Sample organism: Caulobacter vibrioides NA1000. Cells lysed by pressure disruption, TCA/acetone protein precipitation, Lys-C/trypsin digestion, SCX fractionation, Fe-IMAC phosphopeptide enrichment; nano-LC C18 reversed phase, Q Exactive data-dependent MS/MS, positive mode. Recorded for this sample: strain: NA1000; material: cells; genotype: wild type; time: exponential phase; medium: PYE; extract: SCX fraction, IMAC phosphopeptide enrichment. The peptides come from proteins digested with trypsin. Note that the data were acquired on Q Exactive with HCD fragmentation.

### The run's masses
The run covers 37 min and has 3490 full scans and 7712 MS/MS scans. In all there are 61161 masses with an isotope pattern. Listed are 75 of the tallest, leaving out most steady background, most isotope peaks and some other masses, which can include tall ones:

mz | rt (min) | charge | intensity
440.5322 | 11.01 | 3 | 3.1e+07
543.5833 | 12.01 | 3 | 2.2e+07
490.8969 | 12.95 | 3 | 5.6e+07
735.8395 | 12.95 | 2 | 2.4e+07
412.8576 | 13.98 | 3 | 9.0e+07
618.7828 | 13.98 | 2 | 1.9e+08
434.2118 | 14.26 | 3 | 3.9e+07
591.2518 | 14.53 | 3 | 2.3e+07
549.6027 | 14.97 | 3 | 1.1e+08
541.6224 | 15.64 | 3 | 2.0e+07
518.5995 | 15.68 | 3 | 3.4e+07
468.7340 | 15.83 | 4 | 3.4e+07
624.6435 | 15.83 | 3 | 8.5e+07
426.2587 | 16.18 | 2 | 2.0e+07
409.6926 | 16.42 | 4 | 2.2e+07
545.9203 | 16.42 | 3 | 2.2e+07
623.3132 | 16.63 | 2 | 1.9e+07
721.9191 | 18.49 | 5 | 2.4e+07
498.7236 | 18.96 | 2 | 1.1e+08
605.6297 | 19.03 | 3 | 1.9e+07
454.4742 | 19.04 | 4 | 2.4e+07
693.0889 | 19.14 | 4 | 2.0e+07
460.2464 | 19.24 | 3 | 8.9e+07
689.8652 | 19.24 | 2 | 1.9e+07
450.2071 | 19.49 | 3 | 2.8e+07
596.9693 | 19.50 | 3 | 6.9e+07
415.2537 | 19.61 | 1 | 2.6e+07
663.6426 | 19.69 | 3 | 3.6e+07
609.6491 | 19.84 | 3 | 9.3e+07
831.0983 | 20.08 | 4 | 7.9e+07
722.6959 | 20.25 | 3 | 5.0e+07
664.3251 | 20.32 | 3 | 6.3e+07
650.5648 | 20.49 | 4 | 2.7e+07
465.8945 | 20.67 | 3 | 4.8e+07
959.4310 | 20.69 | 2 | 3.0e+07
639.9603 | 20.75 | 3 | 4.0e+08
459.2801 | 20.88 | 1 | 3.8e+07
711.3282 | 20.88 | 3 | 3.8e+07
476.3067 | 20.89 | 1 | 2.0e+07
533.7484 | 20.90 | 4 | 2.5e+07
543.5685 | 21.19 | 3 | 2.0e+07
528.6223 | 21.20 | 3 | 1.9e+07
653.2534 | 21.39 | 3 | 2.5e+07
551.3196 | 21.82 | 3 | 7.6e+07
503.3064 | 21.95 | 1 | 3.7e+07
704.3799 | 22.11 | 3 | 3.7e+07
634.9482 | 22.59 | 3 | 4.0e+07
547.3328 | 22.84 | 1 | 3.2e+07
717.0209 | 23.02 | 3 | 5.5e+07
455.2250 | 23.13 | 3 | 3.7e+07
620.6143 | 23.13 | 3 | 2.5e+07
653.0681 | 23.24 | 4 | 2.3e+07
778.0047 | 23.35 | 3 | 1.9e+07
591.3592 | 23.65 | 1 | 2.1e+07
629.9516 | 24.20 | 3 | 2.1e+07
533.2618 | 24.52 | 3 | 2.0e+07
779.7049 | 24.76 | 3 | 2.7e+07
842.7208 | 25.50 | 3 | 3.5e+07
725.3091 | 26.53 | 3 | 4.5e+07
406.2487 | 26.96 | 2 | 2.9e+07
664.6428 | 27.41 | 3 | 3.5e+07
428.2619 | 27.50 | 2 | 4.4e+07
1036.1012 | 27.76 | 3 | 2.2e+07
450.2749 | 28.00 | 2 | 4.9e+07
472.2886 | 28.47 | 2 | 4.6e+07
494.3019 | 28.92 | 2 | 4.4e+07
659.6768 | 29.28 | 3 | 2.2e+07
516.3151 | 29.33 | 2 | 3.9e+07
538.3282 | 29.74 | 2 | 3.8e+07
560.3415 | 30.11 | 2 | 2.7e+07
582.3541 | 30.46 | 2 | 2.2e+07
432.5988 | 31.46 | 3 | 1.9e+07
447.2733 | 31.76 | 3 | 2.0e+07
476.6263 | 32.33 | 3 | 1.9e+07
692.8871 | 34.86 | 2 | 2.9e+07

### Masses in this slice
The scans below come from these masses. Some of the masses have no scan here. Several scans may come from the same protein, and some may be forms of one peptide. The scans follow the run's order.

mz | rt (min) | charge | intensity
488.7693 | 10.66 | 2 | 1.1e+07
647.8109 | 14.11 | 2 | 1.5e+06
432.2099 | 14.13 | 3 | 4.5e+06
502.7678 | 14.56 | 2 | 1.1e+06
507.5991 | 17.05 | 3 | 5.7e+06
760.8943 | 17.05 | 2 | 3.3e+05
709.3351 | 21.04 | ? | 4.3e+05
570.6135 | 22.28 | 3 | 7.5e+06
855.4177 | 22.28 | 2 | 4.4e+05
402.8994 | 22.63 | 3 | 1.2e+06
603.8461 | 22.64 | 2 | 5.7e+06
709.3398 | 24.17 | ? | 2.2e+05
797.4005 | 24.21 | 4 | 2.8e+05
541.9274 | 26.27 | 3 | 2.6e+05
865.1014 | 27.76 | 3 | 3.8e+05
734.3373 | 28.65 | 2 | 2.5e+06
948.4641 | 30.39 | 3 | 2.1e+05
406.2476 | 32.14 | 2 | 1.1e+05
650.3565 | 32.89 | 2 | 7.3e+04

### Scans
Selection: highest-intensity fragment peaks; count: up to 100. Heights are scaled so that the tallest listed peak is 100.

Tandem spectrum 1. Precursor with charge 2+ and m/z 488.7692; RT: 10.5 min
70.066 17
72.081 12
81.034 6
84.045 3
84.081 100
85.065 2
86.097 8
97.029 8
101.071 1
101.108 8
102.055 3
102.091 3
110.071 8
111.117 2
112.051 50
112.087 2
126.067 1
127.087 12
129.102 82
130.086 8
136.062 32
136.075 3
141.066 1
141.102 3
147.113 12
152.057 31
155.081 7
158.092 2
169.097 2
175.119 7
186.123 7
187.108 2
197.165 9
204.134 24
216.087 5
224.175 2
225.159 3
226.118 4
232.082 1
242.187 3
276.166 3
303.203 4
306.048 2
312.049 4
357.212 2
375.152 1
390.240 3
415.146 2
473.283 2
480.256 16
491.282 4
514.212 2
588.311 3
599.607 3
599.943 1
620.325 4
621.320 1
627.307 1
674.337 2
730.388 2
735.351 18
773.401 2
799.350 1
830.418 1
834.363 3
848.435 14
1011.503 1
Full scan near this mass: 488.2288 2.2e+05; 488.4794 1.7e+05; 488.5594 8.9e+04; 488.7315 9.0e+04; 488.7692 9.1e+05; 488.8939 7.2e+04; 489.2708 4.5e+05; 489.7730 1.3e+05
Match: KLDETSVGK (secure)
Source protein: Uncharacterized protein (CCNA_03557, A0A0H3CBW5)
Marked peaks: 72.081 imm. V, 84.045 imm. E-H2O, 84.081 imm. K-NH3, 86.097 imm. L/I, 101.108 a1, 102.055 imm. E, 129.102 y1-H2O, 130.086 y1-NH3, 147.113 y1, 186.123 y2-H2O, 187.108 y2-NH3, 204.134 y2, 224.175 b2-H2O, 225.159 b2-NH3, 242.187 b2, 303.203 y3, 357.212 b3, 390.240 y4, 480.256 precursor-NH3 2+, 491.282 y5, 620.325 y6, 674.337 b6, 735.351 y7, 773.401 b7, 830.418 b8, 848.435 y8

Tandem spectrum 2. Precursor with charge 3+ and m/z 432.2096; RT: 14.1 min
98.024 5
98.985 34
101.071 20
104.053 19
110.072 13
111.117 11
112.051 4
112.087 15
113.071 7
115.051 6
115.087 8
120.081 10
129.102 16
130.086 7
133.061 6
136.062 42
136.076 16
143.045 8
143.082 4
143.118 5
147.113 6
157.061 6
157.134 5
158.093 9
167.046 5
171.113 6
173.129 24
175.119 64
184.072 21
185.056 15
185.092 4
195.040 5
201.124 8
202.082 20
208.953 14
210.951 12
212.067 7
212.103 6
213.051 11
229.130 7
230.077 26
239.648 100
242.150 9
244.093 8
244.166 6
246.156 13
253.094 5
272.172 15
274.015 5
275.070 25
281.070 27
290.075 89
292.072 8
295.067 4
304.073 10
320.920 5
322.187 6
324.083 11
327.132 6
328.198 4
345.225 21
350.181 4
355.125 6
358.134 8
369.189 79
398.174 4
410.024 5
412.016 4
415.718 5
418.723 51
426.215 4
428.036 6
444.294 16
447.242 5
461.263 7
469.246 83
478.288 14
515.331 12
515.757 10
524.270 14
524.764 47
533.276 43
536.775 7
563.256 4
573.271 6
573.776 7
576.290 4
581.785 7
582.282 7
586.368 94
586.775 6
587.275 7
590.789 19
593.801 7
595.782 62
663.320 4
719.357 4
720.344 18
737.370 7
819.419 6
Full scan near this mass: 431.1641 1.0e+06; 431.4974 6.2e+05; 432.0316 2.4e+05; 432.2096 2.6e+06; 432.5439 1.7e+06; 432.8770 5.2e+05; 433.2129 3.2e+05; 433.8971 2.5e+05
Match: NDQTVGSDFRR (secure)
Source protein: Uncharacterized protein (CCNA_03557, A0A0H3CBW5)
Marked peaks: 101.071 imm. Q, 112.087 imm. R-NH3, 120.081 imm. F, 158.093 y1-NH3, 173.129 internal TV-CO, 175.119 y1, 201.124 internal TV, 202.082 a2, 212.067 b2-H2O, 213.051 b2-NH3, 230.077 b2, 239.648 y3 2+, 244.093 internal DQ, 358.134 b3, 369.189 y6 2+, 418.723 y7 2+, 461.263 y3-NH3, 469.246 y8 2+, 478.288 y3, 524.270 y9-H2O 2+, 524.764 y9-NH3 2+, 533.276 y9 2+, 576.290 y4-NH3, 581.785 y10-H2O 2+, 582.282 y10-NH3 2+, 590.789 y10 2+, 663.320 y5-NH3, 719.357 y6-H2O, 720.344 y6-NH3, 737.370 y6

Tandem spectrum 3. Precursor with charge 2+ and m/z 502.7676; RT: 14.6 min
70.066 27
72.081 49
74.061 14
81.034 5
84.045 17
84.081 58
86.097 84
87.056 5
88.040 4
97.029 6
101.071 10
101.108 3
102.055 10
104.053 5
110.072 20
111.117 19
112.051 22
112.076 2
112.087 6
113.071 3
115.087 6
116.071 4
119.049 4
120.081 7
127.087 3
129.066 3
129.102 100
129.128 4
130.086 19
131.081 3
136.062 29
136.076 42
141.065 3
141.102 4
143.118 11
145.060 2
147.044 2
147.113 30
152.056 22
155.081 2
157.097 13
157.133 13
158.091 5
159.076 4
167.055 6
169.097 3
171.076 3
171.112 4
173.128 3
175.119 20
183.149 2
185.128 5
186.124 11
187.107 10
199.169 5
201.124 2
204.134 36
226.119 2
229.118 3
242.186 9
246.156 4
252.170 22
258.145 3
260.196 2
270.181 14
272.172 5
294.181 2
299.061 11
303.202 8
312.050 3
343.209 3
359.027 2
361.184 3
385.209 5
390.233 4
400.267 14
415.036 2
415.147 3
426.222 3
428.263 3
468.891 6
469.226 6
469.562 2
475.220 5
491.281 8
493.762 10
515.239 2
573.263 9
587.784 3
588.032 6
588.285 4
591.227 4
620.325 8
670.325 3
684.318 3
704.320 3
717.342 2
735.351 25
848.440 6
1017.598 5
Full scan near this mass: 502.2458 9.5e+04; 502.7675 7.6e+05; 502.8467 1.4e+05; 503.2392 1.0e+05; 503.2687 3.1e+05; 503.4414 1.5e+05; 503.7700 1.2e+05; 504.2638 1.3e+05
Relative to scan 1, the neutral mass is about 28.00 Da heavier. Recurring here: that scan's y1, y2, y3, y4, y5, y6, y7 and y8. Moved by the same mass: scan 1's b2 to 270.181, b3 to 385.209.
Match: [Formyl]-KLDETSVGK (probable)
Source protein: Uncharacterized protein (CCNA_03557, A0A0H3CBW5)
Marked peaks: 72.081 imm. V, 74.061 imm. T, 84.045 imm. E-H2O, 84.081 imm. K-NH3, 86.097 imm. L/I, 88.040 imm. D, 101.108 imm. K, 102.055 imm. E, 129.102 a1, 130.086 y1-NH3, 147.113 y1, 157.097 b1, 186.124 y2-H2O, 187.107 y2-NH3, 201.124 internal LD-CO, 204.134 y2, 229.118 internal LD, 242.186 a2, 252.170 b2-H2O, 270.181 b2, 303.202 y3, 385.209 b3, 390.233 y4, 491.281 y5, 493.762 precursor-H2O 2+, 620.325 y6, 684.318 b6-H2O, 717.342 y7-H2O, 735.351 y7, 848.440 y8

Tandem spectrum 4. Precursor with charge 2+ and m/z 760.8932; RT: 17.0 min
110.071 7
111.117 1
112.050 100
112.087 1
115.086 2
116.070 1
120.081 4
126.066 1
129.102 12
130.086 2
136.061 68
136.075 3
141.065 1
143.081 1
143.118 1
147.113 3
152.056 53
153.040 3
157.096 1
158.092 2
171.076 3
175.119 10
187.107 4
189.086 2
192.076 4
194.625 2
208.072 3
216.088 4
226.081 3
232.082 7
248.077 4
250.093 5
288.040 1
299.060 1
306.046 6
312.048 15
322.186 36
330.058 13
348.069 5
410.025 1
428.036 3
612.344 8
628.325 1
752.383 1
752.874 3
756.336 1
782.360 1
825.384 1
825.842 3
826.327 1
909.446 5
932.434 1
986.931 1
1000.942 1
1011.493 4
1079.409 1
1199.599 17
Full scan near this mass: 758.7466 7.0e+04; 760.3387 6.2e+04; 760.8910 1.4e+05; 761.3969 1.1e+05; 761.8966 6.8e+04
Match: LIRNDQTVGSDFR (probable)
Source protein: Uncharacterized protein (CCNA_03557, A0A0H3CBW5)
Marked peaks: 112.087 imm. R-NH3, 120.081 imm. F, 158.092 y1-NH3, 175.119 y1, 322.186 y2, 612.344 b5, 752.383 precursor-NH3 2+, 909.446 y8, 1199.599 b11

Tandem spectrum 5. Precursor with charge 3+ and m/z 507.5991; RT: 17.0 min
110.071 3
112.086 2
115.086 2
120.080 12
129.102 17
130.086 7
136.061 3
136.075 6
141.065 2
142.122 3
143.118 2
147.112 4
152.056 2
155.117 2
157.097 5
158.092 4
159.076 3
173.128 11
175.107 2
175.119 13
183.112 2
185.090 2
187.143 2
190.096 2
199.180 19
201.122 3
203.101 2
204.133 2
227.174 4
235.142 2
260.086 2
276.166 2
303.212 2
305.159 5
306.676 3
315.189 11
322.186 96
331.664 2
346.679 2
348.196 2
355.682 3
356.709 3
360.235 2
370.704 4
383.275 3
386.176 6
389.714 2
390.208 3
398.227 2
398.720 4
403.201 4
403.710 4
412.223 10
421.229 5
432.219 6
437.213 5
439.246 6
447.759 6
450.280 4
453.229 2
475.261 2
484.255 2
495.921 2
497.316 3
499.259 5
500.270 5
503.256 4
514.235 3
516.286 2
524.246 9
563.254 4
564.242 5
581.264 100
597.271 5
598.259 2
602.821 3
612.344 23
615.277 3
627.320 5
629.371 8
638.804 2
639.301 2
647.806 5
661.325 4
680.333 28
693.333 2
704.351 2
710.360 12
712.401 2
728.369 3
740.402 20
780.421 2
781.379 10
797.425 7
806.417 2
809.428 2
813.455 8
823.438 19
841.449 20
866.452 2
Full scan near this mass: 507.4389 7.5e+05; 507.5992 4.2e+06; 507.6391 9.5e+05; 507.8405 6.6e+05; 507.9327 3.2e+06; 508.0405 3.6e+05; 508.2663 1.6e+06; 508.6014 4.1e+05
Same neutral mass as scan 4, in a different charge state and at about the same time. Recurring here: scan 4's b5, y1 and y2.
Match: LIRNDQTVGSDFR (secure)
Source protein: Uncharacterized protein (CCNA_03557, A0A0H3CBW5)
Marked peaks: 112.086 imm. R-NH3, 120.080 imm. F, 129.102 internal VG-CO, 157.097 internal VG, 158.092 y1-NH3, 173.128 internal TV-CO, 175.119 y1, 183.112 internal TV-H2O, 199.180 a2, 201.122 internal TV, 227.174 b2, 260.086 internal GSD, 305.159 y2-NH3, 306.676 b5 2+, 322.186 y2, 331.664 y6-H2O 2+, 370.704 b6 2+, 383.275 b3, 386.176 internal RND, 412.223 b7-H2O 2+, 421.229 b7 2+, 437.213 y3, 497.316 b4, 499.259 internal IRND, 514.235 internal RNDQ, 524.246 y4, 563.254 y5-H2O, 564.242 y5-NH3, 581.264 y5, 612.344 b5, 638.804 y11-H2O 2+, 639.301 y11-NH3 2+, 647.806 y11 2+, 680.333 y6, 704.351 y12 2+, 740.402 b6, 781.379 y7, 813.455 a7, 823.438 b7-H2O, 841.449 b7

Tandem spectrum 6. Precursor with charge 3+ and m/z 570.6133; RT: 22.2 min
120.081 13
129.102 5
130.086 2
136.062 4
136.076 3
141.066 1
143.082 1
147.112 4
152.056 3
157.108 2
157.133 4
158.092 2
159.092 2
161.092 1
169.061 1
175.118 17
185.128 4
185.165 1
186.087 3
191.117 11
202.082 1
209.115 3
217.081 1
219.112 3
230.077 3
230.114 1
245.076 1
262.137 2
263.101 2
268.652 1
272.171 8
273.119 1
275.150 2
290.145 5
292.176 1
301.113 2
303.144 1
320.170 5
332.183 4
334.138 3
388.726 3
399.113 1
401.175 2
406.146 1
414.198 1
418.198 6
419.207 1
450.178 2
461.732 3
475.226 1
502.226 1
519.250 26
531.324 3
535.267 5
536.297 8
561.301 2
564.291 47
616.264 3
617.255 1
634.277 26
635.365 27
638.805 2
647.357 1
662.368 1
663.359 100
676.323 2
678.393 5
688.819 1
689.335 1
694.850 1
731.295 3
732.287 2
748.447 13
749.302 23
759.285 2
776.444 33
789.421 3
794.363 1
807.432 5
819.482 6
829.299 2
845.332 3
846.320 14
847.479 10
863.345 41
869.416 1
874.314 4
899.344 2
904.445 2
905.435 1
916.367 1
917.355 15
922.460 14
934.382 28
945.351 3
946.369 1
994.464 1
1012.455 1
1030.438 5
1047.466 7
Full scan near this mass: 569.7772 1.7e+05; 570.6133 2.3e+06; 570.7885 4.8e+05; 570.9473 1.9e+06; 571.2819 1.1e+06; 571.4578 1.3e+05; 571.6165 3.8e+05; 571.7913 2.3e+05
Match: RYPFVLANDDTQDR (secure)
Source protein: SapC surface layer protein (CCNA_00215, A0A0H3C4Q7)
Marked peaks: 120.081 imm. F, 136.076 imm. Y, 157.108 y1-H2O, 157.133 internal LA-CO, 158.092 y1-NH3, 175.118 y1, 185.128 internal LA, 186.087 internal AN, 202.082 internal ND-CO, 209.115 b3 2+, 217.081 internal DT, 230.077 internal ND, 230.114 internal TQ, 273.119 y2-NH3, 290.145 y2, 292.176 a2, 301.113 internal AND, 303.144 b2-NH3, 320.170 b2, 332.183 b5 2+, 388.726 b6 2+, 401.175 y3-NH3, 414.198 internal LAND, 502.226 y4-NH3, 519.250 y4, 536.297 a4, 564.291 b4, 616.264 y5-H2O, 617.255 y5-NH3, 634.277 y5, 635.365 a5, 663.359 b5, 731.295 y6-H2O, 748.447 a6, 749.302 y6, 776.444 b6, 819.482 a7, 845.332 y7-H2O, 846.320 y7-NH3, 847.479 b7, 863.345 y7, 916.367 y8-H2O, 917.355 y8-NH3, 934.382 y8, 1030.438 y9-NH3, 1047.466 y9

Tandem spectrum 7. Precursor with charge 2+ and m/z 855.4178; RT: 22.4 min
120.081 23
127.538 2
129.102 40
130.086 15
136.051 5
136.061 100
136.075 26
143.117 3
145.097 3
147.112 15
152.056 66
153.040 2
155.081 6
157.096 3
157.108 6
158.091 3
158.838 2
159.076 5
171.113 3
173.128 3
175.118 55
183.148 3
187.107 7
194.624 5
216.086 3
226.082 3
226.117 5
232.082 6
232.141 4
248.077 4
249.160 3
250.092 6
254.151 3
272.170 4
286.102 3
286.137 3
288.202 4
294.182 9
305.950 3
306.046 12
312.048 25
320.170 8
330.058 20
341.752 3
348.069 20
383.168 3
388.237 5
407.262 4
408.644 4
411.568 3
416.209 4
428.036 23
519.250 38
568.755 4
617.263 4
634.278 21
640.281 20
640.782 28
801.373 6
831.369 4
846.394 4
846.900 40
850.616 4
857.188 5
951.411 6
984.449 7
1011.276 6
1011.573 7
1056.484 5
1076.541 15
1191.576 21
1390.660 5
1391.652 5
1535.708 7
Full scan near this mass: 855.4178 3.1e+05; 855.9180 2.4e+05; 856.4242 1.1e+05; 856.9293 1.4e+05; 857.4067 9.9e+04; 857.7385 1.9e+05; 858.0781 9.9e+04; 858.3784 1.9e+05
The same neutral mass as scan 6, in a different charge state and at about the same time. The peaks in common include that scan's b2, y1, y4 and y5.
Match: RYPFVLANDDTQDR (probable)
Source protein: SapC surface layer protein (CCNA_00215, A0A0H3C4Q7)
Marked peaks: 120.081 imm. F, 136.075 imm. Y, 157.108 y1-H2O, 158.091 y1-NH3, 175.118 y1, 320.170 b2, 519.250 y4, 634.278 y5, 846.900 precursor-NH3 2+, 1076.541 b9, 1191.576 b10, 1390.660 y12, 1391.652 y12 13C, 1535.708 b13

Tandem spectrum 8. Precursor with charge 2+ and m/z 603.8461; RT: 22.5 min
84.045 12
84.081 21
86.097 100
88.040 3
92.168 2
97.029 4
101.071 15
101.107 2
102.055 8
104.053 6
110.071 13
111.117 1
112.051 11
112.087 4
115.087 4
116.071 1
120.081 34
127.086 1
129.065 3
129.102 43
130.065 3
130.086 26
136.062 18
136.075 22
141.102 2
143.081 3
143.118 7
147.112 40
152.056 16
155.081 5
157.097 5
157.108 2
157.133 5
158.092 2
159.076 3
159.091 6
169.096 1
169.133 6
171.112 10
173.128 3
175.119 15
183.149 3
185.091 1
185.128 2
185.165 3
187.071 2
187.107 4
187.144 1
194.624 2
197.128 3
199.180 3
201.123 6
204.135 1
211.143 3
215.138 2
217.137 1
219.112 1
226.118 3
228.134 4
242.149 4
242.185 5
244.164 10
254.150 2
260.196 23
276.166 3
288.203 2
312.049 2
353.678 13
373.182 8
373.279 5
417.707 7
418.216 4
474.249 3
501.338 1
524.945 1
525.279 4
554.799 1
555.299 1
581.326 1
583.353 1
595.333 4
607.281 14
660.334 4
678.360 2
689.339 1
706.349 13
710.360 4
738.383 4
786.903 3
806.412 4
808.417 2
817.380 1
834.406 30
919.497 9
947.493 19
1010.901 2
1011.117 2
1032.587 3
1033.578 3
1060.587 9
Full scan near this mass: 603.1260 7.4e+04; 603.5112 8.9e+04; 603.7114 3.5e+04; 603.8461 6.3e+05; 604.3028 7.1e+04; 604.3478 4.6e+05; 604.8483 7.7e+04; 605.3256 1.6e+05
Match: RTDSFVQILK (secure)
Source protein: SapC surface layer protein (CCNA_00215, A0A0H3C4Q7)
Marked peaks: 84.045 imm. Q-NH3, 84.081 imm. K-NH3, 86.097 imm. L/I, 88.040 imm. D, 101.071 imm. Q, 101.107 imm. K, 112.087 imm. R-NH3, 120.081 imm. F, 129.102 y1-H2O, 130.086 y1-NH3, 147.112 y1, 228.134 internal VQ, 242.149 internal QI, 242.185 y2-H2O, 260.196 y2, 353.678 b6 2+, 373.182 b3, 373.279 y3, 417.707 b7 2+, 474.249 b8 2+, 501.338 y4, 595.333 precursor-NH3 2+, 607.281 b5, 706.349 b6, 806.412 a7, 817.380 b7-NH3, 834.406 b7, 919.497 a8, 947.493 b8

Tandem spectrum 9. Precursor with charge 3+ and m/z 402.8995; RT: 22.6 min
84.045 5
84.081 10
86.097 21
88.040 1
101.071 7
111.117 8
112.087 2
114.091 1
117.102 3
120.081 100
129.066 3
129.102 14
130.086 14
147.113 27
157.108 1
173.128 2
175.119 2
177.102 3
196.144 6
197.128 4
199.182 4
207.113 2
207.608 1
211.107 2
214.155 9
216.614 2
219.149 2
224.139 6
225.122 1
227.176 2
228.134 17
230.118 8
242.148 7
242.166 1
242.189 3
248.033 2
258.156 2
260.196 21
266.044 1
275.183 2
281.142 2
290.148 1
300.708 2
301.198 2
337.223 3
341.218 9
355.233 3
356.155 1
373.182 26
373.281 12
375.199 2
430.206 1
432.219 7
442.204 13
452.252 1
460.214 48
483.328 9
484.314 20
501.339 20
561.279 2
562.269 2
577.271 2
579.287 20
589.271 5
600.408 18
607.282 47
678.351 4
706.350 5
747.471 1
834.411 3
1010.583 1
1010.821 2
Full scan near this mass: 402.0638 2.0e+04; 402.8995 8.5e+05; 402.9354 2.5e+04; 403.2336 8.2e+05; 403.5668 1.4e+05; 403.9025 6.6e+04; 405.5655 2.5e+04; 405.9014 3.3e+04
The same neutral mass as scan 8, at another charge and at about the same time. The peaks in common include scan 8's b3, b5, b6, b7, y1, y2, y3 and y4.
Match: RTDSFVQILK (secure)
Source protein: SapC surface layer protein (CCNA_00215, A0A0H3C4Q7)
Marked peaks: 84.045 imm. Q-NH3, 84.081 imm. K-NH3, 86.097 imm. L/I, 88.040 imm. D, 101.071 imm. Q, 112.087 imm. R-NH3, 120.081 imm. F, 129.102 y1-H2O, 130.086 y1-NH3, 147.113 y1, 199.182 internal IL-CO, 214.155 internal QI-CO, 227.176 internal IL, 228.134 internal VQ, 242.148 internal QI, 258.156 b2, 260.196 y2, 300.708 y5 2+, 341.218 internal VQI, 355.233 internal QIL, 356.155 b3-NH3, 373.182 b3, 373.281 y3, 432.219 a4, 442.204 b4-H2O, 460.214 b4, 483.328 y4-H2O, 484.314 y4-NH3, 501.339 y4, 579.287 a5, 589.271 b5-H2O, 600.408 y5, 607.282 b5, 706.350 b6, 747.471 y6, 834.411 b7

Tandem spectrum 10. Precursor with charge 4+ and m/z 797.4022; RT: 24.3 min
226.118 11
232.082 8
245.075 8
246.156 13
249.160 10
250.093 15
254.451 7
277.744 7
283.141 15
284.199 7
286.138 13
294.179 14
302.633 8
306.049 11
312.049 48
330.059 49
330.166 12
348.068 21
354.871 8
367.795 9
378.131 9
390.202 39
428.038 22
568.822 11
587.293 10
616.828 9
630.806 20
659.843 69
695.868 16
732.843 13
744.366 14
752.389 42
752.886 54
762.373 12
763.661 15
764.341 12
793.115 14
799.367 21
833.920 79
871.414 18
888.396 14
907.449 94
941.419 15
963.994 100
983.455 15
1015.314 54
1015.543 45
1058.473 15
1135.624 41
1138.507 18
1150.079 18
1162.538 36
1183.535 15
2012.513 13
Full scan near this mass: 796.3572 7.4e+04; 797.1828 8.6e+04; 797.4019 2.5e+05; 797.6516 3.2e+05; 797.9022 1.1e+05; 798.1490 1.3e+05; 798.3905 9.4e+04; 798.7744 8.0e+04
Match: TTTQSAGEITGNVLFYNAPEPLNREQHAK (uncertain)
Source protein: SapC surface layer protein (CCNA_00215, A0A0H3C4Q7), if the peptide is right
Marked peaks: 283.141 internal NAP, 286.138 b3-H2O, 659.843 y11 2+, 752.389 y13 2+, 752.886 y13 2+ 13C, 833.920 y14 2+, 871.414 b9-H2O, 907.449 y15 2+, 963.994 y16 2+

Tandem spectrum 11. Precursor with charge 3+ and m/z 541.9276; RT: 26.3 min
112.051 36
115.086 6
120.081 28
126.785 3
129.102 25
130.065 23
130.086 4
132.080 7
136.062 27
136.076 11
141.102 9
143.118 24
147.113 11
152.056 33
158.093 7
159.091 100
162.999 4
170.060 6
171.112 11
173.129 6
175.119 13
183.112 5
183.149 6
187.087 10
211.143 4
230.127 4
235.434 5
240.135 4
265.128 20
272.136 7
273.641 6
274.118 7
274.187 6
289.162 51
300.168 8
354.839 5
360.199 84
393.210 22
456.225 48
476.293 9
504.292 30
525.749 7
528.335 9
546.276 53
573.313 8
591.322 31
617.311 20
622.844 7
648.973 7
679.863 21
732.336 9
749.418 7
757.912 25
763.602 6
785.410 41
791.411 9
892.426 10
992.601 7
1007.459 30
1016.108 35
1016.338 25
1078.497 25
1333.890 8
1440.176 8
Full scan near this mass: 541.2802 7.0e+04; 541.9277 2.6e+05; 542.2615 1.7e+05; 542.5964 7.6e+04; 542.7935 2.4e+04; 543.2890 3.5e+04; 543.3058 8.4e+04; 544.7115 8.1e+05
Match: RFTVSWDDAWAGGR (secure)
Source protein: Uncharacterized protein (CCNA_03557, A0A0H3CBW5)
Marked peaks: 120.081 imm. F, 158.093 y1-NH3, 159.091 imm. W, 175.119 y1, 265.128 y5-NH3 2+, 272.136 y3-NH3, 273.641 y5 2+, 274.118 internal SW, 289.162 y3, 360.199 y4, 476.293 a4, 504.292 b4, 546.276 y5, 573.313 b5-H2O, 591.322 b5, 617.311 y6, 732.336 y7, 892.426 b7, 1007.459 b8, 1078.497 b9

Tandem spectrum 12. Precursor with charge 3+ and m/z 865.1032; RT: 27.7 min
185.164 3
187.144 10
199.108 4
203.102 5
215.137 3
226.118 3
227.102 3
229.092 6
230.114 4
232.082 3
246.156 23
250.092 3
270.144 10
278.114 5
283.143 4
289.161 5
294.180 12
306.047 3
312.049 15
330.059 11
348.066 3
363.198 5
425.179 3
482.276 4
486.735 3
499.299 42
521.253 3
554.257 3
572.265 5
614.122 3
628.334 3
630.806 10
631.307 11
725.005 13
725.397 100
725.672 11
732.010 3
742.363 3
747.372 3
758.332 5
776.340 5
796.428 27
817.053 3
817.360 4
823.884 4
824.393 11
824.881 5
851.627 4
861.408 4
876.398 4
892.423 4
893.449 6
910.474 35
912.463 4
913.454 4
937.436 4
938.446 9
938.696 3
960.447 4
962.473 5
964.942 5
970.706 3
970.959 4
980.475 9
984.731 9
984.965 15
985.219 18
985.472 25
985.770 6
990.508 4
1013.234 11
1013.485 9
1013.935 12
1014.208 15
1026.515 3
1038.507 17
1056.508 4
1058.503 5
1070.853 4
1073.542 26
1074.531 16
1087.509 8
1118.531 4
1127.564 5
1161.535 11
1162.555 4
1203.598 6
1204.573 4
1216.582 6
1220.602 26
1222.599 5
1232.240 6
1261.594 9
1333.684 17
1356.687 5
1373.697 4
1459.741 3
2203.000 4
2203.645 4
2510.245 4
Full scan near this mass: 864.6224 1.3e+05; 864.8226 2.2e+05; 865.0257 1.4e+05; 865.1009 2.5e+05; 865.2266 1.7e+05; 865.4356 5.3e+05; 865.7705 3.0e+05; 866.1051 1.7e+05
Match: TTTQSAGEITGNVLFYNAPEPLNR (secure)
Source protein: SapC surface layer protein (CCNA_00215, A0A0H3C4Q7)
Marked peaks: 203.102 b2, 289.161 y2, 363.198 y6 2+, 425.179 internal FYN, 482.276 y4-NH3, 499.299 y4, 572.265 b6-H2O, 628.334 y5, 725.397 y6, 758.332 b8-H2O, 776.340 b8, 796.428 y7, 893.449 y8-NH3, 910.474 y8, 1056.508 y9-NH3, 1073.542 y9, 1161.535 b12, 1220.602 y10, 1333.684 y11, 1373.697 b14

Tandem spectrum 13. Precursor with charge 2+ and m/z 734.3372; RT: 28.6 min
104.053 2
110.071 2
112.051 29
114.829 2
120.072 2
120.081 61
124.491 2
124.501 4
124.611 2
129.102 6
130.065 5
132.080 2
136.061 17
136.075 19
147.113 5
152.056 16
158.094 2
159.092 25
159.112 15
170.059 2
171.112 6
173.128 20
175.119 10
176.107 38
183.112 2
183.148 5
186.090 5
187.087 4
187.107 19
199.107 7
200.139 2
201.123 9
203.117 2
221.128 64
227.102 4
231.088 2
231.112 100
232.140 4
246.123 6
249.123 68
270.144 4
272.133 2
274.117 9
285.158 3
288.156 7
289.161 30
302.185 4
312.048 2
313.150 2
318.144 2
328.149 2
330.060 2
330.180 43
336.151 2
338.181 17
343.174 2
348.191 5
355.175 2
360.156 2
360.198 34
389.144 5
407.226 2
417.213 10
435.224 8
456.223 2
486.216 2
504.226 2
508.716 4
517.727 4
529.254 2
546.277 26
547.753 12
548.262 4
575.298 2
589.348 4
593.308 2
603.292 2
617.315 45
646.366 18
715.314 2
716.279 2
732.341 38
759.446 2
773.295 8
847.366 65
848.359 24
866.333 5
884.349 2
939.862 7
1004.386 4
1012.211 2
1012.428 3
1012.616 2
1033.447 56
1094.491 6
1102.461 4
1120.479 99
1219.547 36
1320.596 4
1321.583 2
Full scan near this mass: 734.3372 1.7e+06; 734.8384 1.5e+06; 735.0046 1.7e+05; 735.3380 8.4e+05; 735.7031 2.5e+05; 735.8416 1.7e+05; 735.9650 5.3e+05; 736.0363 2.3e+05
Compared with scan 11, the neutral mass is about 156.10 Da lighter. Shared peaks include scan 11's y1, y3, y4, y5, y6 and y7. Shifted by that mass: that scan's b4 to 348.191 (b3 here), b5 to 435.224 (b4 here).
Match: FTVSWDDAWAGGR (secure)
Source protein: Uncharacterized protein (CCNA_03557, A0A0H3CBW5)
Marked peaks: 120.081 imm. F, 158.094 y1-NH3, 159.092 imm. W, 159.112 internal VS-CO, 173.128 internal TV-CO, 175.119 y1, 183.112 internal TV-H2O, 187.107 internal VS, 201.123 internal TV, 221.128 a2, 231.112 b2-H2O, 232.140 y2, 246.123 internal SW-CO, 249.123 b2, 270.144 internal TVS-H2O, 272.133 y3-NH3, 274.117 internal SW, 288.156 internal TVS, 289.161 y3, 330.180 b3-H2O, 343.174 y4-NH3, 348.191 b3, 360.198 y4, 389.144 internal SWD, 407.226 a4, 417.213 b4-H2O, 435.224 b4, 508.716 y9-NH3 2+, 529.254 y5-NH3, 546.277 y5, 603.292 b5-H2O, 617.315 y6, 715.314 y7-NH3, 732.341 y7, 847.366 y8, 1033.447 y9, 1102.461 y10-H2O, 1120.479 y10, 1219.547 y11, 1320.596 y12

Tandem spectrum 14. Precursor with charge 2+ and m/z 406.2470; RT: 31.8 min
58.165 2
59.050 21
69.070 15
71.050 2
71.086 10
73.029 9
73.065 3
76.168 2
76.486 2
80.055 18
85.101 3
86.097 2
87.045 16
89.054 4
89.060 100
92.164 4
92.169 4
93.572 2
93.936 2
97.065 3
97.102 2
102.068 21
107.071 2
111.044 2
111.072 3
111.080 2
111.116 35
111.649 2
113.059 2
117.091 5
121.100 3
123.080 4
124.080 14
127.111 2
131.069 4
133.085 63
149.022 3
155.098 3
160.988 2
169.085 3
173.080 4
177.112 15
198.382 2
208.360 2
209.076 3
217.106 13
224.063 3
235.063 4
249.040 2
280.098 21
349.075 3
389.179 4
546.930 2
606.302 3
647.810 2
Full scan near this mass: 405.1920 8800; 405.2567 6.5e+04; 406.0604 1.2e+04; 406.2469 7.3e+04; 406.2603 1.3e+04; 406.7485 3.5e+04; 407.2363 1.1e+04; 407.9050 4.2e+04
Match: none found

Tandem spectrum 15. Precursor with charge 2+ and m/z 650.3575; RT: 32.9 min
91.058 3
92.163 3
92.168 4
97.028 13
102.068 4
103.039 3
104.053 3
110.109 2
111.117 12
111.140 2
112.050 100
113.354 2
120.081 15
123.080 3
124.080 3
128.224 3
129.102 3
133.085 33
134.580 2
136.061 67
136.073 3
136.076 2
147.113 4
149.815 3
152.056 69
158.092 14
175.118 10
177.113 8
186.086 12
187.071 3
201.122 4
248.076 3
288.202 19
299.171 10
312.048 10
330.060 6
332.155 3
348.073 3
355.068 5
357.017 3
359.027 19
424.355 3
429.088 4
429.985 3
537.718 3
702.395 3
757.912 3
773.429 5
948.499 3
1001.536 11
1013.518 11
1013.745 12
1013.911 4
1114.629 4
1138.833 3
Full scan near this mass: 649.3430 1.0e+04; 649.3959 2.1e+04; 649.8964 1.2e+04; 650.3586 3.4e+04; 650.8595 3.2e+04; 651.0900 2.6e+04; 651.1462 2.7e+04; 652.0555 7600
Match: NALDLALWDLR (secure)
Source protein: Dipeptide epimerase (CCNA_03211, A0A0H3CB18)
Marked peaks: 158.092 a2, 175.118 y1, 186.086 b2, 288.202 y2, 299.171 b3, 702.395 y5, 773.429 y6, 1001.536 y8, 1114.629 y9

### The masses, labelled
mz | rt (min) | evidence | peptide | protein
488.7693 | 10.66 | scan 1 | KLDETSVGK | Uncharacterized protein (A0A0H3CBW5)
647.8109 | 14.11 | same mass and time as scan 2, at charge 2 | NDQTVGSDFRR | Uncharacterized protein (A0A0H3CBW5)
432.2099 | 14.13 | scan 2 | NDQTVGSDFRR | Uncharacterized protein (A0A0H3CBW5)
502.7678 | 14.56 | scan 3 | [Formyl]-KLDETSVGK | Uncharacterized protein (A0A0H3CBW5)
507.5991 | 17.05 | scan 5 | LIRNDQTVGSDFR | Uncharacterized protein (A0A0H3CBW5)
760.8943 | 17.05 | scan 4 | LIRNDQTVGSDFR | Uncharacterized protein (A0A0H3CBW5)
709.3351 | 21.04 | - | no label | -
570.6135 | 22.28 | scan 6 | RYPFVLANDDTQDR | SapC surface layer protein (A0A0H3C4Q7)
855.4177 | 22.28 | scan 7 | RYPFVLANDDTQDR | SapC surface layer protein (A0A0H3C4Q7)
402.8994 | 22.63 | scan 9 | RTDSFVQILK | SapC surface layer protein (A0A0H3C4Q7)
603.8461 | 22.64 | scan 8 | RTDSFVQILK | SapC surface layer protein (A0A0H3C4Q7)
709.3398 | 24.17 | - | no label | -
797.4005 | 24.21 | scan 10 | TTTQSAGEITGNVLFYNAPEPLNREQHAK (uncertain) | SapC surface layer protein (A0A0H3C4Q7), if the peptide is right
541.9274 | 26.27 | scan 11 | RFTVSWDDAWAGGR | Uncharacterized protein (A0A0H3CBW5)
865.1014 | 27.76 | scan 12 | TTTQSAGEITGNVLFYNAPEPLNR | SapC surface layer protein (A0A0H3C4Q7)
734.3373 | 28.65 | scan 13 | FTVSWDDAWAGGR | Uncharacterized protein (A0A0H3CBW5)
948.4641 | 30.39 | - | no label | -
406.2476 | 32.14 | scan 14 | no label | -
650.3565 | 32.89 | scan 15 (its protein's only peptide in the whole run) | NALDLALWDLR | Dipeptide epimerase (A0A0H3CB18) (rests on one peptide)

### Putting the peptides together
- Scans 1, 2, 3, 4, 5, 11 and 13: 5 peptides of Uncharacterized protein (CCNA_03557, A0A0H3CBW5). These scans cover residues 183-209 and 219-227 of its 241 residues.
- Scans 6, 7, 8, 9 and 12: 3 peptides of SapC surface layer protein (CCNA_00215, A0A0H3C4Q7). These scans cover residues 2-25, 106-119 and 166-175 of its 262 residues. Scan 10 may belong here too.